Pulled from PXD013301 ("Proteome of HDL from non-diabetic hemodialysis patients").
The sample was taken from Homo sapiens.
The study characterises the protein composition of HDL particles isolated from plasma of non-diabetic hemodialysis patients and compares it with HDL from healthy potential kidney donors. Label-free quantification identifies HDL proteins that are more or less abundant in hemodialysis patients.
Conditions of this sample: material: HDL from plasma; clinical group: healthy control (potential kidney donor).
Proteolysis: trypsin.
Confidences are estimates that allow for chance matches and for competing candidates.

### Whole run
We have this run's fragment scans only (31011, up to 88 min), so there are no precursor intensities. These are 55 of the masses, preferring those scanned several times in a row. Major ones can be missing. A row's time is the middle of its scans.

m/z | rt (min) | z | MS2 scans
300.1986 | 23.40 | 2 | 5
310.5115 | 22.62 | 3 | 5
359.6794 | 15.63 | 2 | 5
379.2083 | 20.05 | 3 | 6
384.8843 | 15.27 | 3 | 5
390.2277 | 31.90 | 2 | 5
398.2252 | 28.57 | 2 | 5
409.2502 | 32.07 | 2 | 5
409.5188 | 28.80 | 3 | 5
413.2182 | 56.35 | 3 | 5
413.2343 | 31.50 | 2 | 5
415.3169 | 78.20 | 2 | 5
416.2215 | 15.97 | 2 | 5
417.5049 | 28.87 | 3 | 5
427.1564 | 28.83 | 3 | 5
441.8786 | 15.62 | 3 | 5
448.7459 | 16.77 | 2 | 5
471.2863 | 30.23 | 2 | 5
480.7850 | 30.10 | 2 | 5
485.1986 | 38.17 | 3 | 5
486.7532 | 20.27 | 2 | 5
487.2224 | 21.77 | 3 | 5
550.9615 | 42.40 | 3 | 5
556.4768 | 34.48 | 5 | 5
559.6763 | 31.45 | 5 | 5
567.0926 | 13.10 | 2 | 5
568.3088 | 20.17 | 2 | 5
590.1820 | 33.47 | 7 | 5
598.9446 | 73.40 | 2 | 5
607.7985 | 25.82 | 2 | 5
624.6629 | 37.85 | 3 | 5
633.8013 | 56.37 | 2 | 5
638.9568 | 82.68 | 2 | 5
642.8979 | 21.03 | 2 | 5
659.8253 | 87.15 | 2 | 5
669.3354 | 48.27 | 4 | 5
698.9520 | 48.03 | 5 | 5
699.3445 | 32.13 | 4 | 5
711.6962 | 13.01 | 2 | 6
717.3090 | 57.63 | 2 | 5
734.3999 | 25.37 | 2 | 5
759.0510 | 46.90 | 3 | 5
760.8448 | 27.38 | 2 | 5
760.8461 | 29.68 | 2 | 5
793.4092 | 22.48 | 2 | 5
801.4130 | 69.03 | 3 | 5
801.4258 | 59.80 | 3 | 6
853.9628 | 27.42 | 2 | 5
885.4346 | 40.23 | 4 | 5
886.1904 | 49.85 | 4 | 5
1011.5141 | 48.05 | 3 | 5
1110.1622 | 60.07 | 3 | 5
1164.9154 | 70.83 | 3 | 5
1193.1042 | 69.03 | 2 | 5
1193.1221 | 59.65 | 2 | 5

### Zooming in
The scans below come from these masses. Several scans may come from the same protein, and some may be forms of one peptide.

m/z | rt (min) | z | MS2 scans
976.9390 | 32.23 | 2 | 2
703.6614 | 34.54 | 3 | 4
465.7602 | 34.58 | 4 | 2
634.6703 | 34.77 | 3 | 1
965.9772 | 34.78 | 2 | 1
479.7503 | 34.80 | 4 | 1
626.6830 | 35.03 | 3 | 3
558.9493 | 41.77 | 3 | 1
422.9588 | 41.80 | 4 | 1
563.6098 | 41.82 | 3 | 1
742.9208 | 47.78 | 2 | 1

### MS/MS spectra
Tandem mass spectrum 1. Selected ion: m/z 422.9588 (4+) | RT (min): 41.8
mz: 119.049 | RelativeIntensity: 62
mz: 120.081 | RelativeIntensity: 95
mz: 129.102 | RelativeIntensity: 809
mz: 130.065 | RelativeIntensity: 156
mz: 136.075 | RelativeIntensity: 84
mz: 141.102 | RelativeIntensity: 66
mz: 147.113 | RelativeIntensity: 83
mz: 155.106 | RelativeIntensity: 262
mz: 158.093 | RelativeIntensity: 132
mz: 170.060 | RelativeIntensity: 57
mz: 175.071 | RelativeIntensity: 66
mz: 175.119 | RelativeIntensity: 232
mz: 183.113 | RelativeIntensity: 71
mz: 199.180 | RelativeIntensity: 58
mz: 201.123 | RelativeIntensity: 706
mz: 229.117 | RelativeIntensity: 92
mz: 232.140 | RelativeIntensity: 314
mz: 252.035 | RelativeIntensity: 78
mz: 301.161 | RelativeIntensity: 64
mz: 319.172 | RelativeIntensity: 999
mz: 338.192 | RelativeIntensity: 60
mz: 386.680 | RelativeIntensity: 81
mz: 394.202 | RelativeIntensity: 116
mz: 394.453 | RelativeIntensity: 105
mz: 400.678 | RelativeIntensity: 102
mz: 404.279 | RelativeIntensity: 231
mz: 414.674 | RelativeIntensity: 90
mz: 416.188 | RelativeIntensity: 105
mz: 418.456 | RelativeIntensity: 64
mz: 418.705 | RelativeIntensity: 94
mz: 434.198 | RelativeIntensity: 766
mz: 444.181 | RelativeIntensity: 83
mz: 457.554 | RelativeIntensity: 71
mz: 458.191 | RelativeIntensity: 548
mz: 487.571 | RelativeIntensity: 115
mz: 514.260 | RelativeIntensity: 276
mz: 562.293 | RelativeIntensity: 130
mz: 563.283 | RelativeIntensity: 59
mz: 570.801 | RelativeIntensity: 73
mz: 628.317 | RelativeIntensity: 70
Peak identities: {"175.119": "y1 +R", "232.140": "y2 +G", "319.172": "y3 +S", "434.198": "y4 +D", "562.293": "y5 +K", "338.192": "y6^2 +L", "487.571": "y13^3", "394.202": "y14^4 +L", "229.117": "b2 +DL", "628.317": "b11^2", "158.093": "y1-17", "301.161": "y3-18", "416.188": "y4-18", "201.123": "a2", "418.456": "precursor-18^4", "418.705": "precursor-17^4", "136.075": "imm Y", "394.453": "y14^4+i"}
Likeliest peptide: DLATVYVDVLKDSGR with a calcium ion in place of two protons (+37.947 Da); the site is not settled (highly likely)

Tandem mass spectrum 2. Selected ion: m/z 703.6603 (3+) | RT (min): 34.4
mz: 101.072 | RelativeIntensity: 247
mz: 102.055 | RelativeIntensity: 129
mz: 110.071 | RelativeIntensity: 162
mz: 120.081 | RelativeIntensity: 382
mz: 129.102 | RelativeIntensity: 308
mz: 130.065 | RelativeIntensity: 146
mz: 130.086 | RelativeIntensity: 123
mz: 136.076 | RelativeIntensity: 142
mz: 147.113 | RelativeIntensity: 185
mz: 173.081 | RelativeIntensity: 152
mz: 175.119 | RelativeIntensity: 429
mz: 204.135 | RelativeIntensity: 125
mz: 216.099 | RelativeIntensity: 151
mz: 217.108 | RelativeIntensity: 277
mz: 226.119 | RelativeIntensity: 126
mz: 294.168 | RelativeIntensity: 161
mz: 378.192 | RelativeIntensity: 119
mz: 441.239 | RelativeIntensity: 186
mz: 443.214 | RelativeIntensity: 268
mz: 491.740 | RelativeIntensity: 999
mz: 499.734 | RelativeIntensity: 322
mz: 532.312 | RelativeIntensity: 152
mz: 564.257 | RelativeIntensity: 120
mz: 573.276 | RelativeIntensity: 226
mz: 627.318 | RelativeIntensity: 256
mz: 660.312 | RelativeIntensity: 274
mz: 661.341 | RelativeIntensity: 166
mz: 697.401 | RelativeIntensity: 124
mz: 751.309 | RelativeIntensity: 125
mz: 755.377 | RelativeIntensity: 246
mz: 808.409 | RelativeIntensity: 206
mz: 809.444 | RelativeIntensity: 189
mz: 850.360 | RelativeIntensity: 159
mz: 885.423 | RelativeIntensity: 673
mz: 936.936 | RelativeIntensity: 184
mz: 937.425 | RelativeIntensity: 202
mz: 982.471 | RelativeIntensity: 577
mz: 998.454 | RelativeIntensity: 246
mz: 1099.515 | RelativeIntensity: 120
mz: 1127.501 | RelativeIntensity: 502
Peak identities: {"175.119": "y1 +R", "573.276": "y4 +PWD", "660.312": "y5 +S", "885.423": "y7 +PQ", "443.214": "y7^2", "982.471": "y8 +P", "491.740": "y8^2", "294.168": "b2 +RH", "441.239": "b3 +F", "627.318": "b4 +W", "755.377": "b5 +Q", "378.192": "b5^2", "998.454": "b7 +QD", "499.734": "b7^2", "1127.501": "b8 +E", "564.257": "b8^2", "1099.515": "a8", "216.099": "internal-QS", "226.119": "internal-PQ", "101.072": "imm Q", "102.055": "imm E", "110.071": "imm H", "120.081": "imm F"}
Likeliest peptide: RHFWQQDEPPQSPWDR (almost certain)

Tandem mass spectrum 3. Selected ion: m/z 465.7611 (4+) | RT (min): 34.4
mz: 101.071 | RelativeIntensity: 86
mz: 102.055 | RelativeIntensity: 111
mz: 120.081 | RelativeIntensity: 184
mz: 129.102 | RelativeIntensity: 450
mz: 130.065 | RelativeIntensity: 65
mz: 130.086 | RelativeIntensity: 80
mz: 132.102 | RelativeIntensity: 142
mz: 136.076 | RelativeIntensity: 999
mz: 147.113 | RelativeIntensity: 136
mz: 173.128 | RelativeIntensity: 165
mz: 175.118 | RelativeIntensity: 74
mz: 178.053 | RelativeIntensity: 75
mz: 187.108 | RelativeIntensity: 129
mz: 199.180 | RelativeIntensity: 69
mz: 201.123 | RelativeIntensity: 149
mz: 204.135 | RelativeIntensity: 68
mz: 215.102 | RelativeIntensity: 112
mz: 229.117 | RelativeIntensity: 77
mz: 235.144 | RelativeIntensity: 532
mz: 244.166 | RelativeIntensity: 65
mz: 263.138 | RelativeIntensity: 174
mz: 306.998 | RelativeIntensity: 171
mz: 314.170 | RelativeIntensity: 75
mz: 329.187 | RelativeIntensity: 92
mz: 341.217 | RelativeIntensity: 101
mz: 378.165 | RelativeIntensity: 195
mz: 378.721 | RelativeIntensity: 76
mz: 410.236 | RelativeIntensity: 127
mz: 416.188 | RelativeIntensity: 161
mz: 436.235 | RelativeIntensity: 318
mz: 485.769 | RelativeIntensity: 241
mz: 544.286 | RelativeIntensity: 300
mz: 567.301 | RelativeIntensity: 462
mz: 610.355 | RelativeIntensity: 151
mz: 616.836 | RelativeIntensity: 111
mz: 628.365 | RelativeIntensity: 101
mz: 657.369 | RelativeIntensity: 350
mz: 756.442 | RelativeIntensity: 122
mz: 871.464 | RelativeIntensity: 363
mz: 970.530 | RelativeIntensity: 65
Peak identities: {"175.118": "y1 +R", "416.188": "y4 +D(-18.01)SG", "544.286": "y5 +K", "657.369": "y6 +L", "329.187": "y6^2", "756.442": "y7 +V", "378.721": "y7^2", "871.464": "y8 +D", "436.235": "y8^2", "970.530": "y9 +V", "485.769": "y9^2", "567.301": "y10^2 +Y", "616.836": "y11^2 +V", "628.365": "b6", "610.355": "b6-18", "173.128": "internal-TV-28", "187.108": "internal-VD-28", "201.123": "internal-TV", "215.102": "internal-VD", "229.117": "internal-DL", "235.144": "internal-VY-28", "263.138": "internal-VY", "314.170": "internal-VDV", "378.165": "internal-YVD", "136.076": "imm Y"}
Likeliest peptide: VKDLATVYVDVLKD(-18.01)SGR (more likely than not); VKDLATVYVDVLKDS(-18.01)GR (less likely)
The fragments leave the site open.

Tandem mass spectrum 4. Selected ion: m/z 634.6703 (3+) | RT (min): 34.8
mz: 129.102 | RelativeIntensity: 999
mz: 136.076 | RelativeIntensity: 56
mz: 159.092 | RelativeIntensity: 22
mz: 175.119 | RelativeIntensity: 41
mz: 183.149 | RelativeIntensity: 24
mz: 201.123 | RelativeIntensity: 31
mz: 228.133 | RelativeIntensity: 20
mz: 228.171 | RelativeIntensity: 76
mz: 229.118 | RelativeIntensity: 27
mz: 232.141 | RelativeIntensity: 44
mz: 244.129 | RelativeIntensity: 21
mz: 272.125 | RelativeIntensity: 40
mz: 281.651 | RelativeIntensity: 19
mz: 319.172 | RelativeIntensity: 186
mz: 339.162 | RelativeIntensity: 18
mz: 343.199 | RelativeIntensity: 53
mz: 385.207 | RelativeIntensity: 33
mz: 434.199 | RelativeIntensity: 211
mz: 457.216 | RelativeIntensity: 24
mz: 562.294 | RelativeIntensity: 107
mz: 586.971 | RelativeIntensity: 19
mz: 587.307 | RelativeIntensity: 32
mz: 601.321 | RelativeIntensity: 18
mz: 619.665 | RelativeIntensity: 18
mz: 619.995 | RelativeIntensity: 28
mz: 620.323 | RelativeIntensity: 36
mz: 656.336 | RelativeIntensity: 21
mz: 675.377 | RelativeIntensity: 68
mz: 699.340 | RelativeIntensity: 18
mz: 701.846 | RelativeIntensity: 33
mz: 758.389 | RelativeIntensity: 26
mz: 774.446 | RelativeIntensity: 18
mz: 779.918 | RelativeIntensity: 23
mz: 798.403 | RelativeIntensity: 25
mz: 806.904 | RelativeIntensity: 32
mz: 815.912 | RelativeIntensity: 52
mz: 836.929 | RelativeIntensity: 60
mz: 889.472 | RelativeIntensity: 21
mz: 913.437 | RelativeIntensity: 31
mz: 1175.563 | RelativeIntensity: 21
Relative to scan 1, this peptide measures about 213.18 Da heavier. Shared peaks include scan 1's y1, y2, y3, y4 and y5.
Peak identities: {"175.119": "y1 +R", "232.141": "y2 +G", "319.172": "y3 +S", "434.199": "y4 +D", "562.294": "y5 +K", "281.651": "y5^2", "675.377": "y6 +L", "774.446": "y7 +V", "913.437": "y8 +D(+23.96)", "457.216": "y8^2", "1175.563": "y10 +YV", "228.171": "b2 +VK", "343.199": "b3 +D", "136.076": "imm Y"}
Likeliest peptide: VKDLATVYVDVLKDSGR with an aluminium ion in place of three protons (+23.958 Da) (unlocalised) (highly likely)

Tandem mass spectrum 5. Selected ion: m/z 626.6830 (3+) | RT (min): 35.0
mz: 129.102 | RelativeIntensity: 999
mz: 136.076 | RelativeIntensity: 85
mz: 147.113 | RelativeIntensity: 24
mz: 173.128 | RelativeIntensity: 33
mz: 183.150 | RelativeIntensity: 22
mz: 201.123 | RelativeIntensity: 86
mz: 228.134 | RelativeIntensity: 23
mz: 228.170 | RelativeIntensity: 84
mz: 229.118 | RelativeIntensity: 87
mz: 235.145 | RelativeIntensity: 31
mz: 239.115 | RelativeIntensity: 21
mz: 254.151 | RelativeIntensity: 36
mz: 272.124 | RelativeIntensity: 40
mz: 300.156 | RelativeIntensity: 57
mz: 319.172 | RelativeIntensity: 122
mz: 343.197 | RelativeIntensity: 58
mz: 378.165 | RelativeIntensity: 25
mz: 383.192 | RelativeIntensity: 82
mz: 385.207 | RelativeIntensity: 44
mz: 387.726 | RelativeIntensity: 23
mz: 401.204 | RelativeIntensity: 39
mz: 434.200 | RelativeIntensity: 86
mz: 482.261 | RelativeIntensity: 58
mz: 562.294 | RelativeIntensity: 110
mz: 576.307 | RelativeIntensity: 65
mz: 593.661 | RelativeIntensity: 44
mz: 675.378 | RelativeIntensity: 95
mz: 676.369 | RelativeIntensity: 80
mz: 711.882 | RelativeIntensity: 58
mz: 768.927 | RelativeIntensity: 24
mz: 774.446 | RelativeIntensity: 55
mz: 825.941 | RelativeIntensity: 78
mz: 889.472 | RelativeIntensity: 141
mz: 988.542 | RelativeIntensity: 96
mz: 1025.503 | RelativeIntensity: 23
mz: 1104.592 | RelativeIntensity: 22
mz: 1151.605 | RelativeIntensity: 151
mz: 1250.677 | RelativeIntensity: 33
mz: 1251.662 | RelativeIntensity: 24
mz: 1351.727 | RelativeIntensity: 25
Compared with scan 4, the neutral mass is about 23.96 Da lighter. Shared peaks include that scan's b2, b3, y3, y4, y5, y6 and y7. Moved by the same mass: that scan's y8 to 889.472, y10 to 1151.605.
Peak identities: {"319.172": "y3 +SGR", "434.200": "y4 +D", "562.294": "y5 +K", "675.378": "y6 +L", "774.446": "y7 +V", "387.726": "y7^2", "889.472": "y8 +D", "988.542": "y9 +V", "1151.605": "y10 +Y", "576.307": "y10^2", "1250.677": "y11 +V", "1351.727": "y12 +T", "676.369": "y12^2", "711.882": "y13^2 +A", "825.941": "y15^2 +DL", "593.661": "y16^3 +K", "228.170": "b2 +VK", "343.197": "b3 +D", "1104.592": "b10", "173.128": "internal-TV-28", "201.123": "internal-TV", "229.118": "internal-DL", "300.156": "internal-DLA", "378.165": "internal-YVD", "401.204": "internal-DLAT", "136.076": "imm Y"}
Likeliest peptide: VKDLATVYVDVLKDSGR (almost certain)

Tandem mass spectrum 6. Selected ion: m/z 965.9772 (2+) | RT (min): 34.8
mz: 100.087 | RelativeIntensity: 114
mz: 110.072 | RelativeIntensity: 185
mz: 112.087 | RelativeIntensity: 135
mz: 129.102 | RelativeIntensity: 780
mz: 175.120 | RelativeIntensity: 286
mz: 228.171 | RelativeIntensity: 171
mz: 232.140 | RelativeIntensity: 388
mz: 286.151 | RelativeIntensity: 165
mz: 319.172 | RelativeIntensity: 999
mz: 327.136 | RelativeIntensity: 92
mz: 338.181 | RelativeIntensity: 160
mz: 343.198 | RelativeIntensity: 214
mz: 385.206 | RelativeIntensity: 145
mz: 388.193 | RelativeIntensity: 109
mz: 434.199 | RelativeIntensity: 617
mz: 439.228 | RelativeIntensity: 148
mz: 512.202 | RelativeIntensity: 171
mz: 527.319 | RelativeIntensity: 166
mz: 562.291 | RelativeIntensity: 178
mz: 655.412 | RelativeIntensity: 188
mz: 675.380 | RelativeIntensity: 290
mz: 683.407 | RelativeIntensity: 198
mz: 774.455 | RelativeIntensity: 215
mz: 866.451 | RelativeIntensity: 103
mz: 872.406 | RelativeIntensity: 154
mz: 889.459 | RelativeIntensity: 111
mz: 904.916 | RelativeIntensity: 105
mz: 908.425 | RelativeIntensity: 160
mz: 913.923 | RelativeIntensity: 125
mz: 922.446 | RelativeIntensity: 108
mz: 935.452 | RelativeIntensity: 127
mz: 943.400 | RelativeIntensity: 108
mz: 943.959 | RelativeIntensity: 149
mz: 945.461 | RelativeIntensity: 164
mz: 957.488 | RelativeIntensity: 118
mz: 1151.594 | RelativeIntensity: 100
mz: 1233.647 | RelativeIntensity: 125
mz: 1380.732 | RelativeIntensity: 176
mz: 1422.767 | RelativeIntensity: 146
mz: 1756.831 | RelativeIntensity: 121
Relative to scan 5, the neutral mass is about 52.91 Da heavier. Recurring here: scan 5's b2, y3, y4, y5, y6, y7, y8 and y10.
Peak identities: {"175.120": "y1 +R", "232.140": "y2 +G", "319.172": "y3 +S", "434.199": "y4 +D", "562.291": "y5 +K", "675.380": "y6 +L", "774.455": "y7 +V", "889.459": "y8 +D", "1151.594": "y10 +YV", "1422.767": "y13 +ATV", "228.171": "b2 +VK", "943.400": "b8", "1756.831": "b16", "1233.647": "y11-17", "112.087": "imm R-17"}
Likeliest peptide: VKDLATVYVDVLKDSGR + an iron(III) ion in place of three protons (+52.911 Da) (site open) (highly likely)

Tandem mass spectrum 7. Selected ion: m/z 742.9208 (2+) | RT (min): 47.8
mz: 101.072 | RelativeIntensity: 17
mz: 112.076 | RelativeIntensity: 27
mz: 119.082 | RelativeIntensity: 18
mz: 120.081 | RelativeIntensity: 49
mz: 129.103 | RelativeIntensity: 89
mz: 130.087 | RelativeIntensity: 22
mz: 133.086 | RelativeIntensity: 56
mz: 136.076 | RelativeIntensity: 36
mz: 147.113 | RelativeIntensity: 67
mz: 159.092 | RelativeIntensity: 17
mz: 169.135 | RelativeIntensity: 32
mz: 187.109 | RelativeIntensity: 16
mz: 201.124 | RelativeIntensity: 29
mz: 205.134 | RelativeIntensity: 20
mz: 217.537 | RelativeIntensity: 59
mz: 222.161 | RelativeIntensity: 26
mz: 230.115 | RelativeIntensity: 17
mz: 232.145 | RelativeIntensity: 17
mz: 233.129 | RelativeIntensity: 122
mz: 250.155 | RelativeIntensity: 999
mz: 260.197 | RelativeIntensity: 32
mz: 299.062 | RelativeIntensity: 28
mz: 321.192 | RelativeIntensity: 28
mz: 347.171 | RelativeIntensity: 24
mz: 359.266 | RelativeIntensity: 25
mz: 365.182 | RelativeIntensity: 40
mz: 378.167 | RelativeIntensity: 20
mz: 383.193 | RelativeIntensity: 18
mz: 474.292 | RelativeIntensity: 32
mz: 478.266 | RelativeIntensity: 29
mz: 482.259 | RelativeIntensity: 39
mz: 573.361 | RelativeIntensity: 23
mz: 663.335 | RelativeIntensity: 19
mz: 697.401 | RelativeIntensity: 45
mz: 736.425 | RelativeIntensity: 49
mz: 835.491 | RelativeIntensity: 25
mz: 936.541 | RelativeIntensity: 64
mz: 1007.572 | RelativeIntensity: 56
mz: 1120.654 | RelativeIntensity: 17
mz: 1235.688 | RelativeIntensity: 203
Peak identities: none
Likeliest peptide: unknown

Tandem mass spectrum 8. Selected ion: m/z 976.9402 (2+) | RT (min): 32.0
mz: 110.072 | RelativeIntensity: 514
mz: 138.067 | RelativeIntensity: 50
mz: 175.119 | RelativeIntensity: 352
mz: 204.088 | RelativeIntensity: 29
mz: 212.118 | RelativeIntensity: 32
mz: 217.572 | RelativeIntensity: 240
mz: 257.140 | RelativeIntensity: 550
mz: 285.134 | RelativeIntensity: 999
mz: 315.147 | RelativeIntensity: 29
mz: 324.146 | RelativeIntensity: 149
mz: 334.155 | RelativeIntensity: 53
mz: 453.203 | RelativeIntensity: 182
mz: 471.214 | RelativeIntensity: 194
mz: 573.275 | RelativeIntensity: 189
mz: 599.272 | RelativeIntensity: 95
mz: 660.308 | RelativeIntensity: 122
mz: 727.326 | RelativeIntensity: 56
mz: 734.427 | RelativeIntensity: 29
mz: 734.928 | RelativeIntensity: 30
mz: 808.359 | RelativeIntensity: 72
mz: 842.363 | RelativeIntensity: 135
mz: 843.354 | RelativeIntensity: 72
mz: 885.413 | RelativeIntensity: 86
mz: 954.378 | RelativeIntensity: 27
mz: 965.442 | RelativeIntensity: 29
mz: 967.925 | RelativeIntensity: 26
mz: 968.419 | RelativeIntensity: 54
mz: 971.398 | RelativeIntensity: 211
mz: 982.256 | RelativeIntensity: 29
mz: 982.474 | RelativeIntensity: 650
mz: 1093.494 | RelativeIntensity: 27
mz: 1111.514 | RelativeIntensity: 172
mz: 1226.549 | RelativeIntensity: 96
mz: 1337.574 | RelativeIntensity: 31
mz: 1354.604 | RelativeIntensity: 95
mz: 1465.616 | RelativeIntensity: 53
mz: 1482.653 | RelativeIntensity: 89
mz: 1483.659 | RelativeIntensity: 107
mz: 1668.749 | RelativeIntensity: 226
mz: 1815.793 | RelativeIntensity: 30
Compared with scan 2, the neutral mass is about 156.09 Da lighter. The peaks in common include that scan's y1, y4, y5, y7 and y8. Shifted by that mass: scan 2's b4 to 471.214 (b3 here), b5 to 599.272 (b4 here), b7 to 842.363 (b6 here), b8 to 971.398 (b7 here).
Peak identities: {"175.119": "y1 +R", "573.275": "y4 +PWD", "660.308": "y5 +S", "885.413": "y7 +PQ", "982.474": "y8 +P", "1111.514": "y9 +E", "1226.549": "y10 +D", "1354.604": "y11 +Q", "1482.653": "y12 +Q", "1668.749": "y13 +W", "1815.793": "y14 +F", "285.134": "b2 +HF", "471.214": "b3 +W", "599.272": "b4 +Q", "727.326": "b5 +Q", "842.363": "b6 +D", "971.398": "b7 +E", "965.442": "y8-17", "1093.494": "y9-18", "1337.574": "y11-17", "1465.616": "y12-17", "453.203": "b3-18", "954.378": "b7-17", "257.140": "a2", "967.925": "precursor-18^2", "968.419": "precursor-17^2", "315.147": "internal-WQ", "334.155": "internal-FW", "110.072": "imm H", "1483.659": "y12+i"}
Likeliest peptide: HFWQQDEPPQSPWDR (almost certain)

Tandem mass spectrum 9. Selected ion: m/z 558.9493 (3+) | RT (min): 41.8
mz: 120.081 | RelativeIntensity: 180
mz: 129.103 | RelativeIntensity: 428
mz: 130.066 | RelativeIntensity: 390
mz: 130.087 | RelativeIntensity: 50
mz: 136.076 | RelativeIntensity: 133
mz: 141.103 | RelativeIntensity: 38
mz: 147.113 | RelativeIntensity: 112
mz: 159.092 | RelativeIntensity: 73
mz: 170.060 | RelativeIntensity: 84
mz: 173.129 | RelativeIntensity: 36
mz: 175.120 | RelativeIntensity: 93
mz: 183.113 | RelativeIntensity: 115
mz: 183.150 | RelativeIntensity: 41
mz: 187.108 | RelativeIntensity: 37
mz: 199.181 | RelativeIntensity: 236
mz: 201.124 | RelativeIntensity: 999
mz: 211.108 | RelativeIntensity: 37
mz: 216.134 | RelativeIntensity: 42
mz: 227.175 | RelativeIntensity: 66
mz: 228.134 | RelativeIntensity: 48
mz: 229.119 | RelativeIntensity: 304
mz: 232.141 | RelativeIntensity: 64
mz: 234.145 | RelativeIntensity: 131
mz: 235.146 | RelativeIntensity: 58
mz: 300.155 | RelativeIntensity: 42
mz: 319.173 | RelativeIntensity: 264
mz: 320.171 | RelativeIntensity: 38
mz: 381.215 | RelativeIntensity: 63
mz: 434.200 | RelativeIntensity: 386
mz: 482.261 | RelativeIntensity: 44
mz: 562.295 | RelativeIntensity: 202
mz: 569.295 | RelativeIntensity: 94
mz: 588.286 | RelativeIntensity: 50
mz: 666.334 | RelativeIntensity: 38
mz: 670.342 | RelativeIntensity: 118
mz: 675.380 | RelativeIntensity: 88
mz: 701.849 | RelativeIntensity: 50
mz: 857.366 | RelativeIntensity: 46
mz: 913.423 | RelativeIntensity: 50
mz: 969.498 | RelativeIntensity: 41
Compared with scan 4, this peptide measures about 227.16 Da lighter. Shared peaks include scan 4's y1, y2, y3, y4, y5 and y6.
Peak identities: {"175.120": "y1 +R", "232.141": "y2 +G", "319.173": "y3 +S", "434.200": "y4 +D", "562.295": "y5 +K", "675.380": "y6 +L", "588.286": "y10^2", "229.119": "b2 +DL", "300.155": "b3 +A", "211.108": "b2-18", "482.261": "b5-18", "201.124": "a2", "136.076": "imm Y"}
Likeliest peptide: DLATVYVDVLKDSGR and an aluminium ion in place of three protons (+23.958 Da), position not fixed by the fragments (highly likely)

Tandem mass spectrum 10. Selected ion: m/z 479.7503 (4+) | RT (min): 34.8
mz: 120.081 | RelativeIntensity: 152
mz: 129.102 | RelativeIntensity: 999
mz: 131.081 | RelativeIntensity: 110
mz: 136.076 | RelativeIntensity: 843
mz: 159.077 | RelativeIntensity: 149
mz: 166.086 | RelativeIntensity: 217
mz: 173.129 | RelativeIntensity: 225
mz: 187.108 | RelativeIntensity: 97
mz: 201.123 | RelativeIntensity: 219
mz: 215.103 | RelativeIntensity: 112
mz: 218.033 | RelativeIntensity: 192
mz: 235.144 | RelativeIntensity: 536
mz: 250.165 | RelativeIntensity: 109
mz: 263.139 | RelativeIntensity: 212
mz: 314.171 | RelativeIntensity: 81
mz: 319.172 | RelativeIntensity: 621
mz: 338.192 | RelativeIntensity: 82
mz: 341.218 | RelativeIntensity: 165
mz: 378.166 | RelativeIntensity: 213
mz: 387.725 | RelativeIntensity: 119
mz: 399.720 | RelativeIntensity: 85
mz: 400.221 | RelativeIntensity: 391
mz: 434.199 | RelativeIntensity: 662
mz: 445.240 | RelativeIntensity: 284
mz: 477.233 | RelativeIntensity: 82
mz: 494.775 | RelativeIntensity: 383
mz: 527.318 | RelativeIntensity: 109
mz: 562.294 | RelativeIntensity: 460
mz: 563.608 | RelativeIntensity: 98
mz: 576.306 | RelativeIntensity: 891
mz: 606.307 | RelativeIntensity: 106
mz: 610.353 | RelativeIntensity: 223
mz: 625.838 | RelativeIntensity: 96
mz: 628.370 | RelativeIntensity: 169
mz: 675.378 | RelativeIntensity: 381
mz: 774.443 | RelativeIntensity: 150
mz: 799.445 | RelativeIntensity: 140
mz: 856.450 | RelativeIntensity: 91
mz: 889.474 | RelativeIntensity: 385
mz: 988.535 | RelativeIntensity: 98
Compared with scan 5, the neutral mass is about 37.94 Da heavier. The peaks in common include that scan's y4, y5, y6, y7, y7^2, y8, y9 and y10^2. Moved by the same mass, divided by the ion's charge: scan 5's y16^3 to 606.307.
Peak identities: {"319.172": "y3 +SGR", "434.199": "y4 +D", "562.294": "y5 +K", "675.378": "y6 +L", "338.192": "y6^2", "774.443": "y7 +V", "387.725": "y7^2", "889.474": "y8 +D", "445.240": "y8^2", "988.535": "y9 +V", "494.775": "y9^2", "576.306": "y10^2 +Y", "625.838": "y11^2 +V", "563.608": "y15^3", "606.307": "y16^3 +K", "173.129": "internal-TV-28", "187.108": "internal-VD-28", "201.123": "internal-TV", "215.103": "internal-VD", "235.144": "internal-VY-28", "263.139": "internal-VY", "314.171": "internal-VDV", "378.166": "internal-YVD", "477.233": "internal-VYVD", "136.076": "imm Y"}
Likeliest peptide: VKDLATVYVDVLKDSGR with a calcium ion in place of two protons (+37.947 Da) (unlocalised) (highly likely)

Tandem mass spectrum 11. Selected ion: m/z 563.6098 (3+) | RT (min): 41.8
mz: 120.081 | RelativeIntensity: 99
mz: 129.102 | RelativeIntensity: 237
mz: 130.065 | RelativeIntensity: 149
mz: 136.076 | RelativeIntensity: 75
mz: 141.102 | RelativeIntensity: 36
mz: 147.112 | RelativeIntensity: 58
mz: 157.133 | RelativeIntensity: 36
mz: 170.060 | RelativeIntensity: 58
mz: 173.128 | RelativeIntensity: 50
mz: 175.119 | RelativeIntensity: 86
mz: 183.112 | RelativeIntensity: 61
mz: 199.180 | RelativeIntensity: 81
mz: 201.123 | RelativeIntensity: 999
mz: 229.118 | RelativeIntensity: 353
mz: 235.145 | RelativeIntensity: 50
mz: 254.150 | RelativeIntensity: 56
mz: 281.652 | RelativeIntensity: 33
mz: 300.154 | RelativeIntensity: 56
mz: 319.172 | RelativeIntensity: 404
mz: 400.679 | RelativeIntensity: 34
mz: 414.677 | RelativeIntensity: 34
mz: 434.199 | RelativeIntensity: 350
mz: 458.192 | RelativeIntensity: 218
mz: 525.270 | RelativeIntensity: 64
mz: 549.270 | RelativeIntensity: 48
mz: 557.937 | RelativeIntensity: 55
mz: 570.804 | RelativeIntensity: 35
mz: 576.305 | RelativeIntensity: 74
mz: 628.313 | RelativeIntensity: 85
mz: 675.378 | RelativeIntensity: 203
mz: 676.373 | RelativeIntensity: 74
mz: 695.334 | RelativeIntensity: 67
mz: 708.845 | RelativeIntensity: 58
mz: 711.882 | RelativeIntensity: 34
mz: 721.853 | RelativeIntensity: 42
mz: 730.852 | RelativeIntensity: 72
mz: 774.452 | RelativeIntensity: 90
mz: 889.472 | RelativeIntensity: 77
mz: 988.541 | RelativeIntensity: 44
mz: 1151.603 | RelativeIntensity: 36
Peak identities: none
Likeliest peptide: unidentified

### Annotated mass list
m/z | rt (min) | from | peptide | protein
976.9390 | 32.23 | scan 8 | HFWQQDEPPQSPWDR | APOA1
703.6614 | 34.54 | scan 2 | RHFWQQDEPPQSPWDR | APOA1
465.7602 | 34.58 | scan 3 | VKDLATVYVDVLKD(-18.01)SGR (site uncertain) | APOA1
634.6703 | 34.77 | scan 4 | VKDLATVYVDVLKDSGR with an aluminium ion in place of three protons (+23.958 Da) (unlocalised) | APOA1
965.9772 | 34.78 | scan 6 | VKDLATVYVDVLKDSGR, carrying an iron(III) ion in place of three protons (+52.911 Da) at an undetermined site | APOA1
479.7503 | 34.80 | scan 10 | VKDLATVYVDVLKDSGR with a calcium ion in place of two protons (+37.947 Da); the site is not settled | APOA1
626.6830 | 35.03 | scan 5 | VKDLATVYVDVLKDSGR | APOA1
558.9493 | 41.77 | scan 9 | DLATVYVDVLKDSGR plus an aluminium ion in place of three protons (+23.958 Da), site not determined | APOA1
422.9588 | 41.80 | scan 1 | DLATVYVDVLKDSGR and a calcium ion in place of two protons (+37.947 Da), position not fixed by the fragments | APOA1
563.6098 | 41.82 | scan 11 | not assigned | -
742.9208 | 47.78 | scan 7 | not assigned | -

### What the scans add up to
- Scans 1, 2, 3, 4, 5, 6, 8, 9 and 10: 4 peptides of Apolipoprotein A-I (APOA1, P02647). These scans cover residues 19-51 of its 267 residues.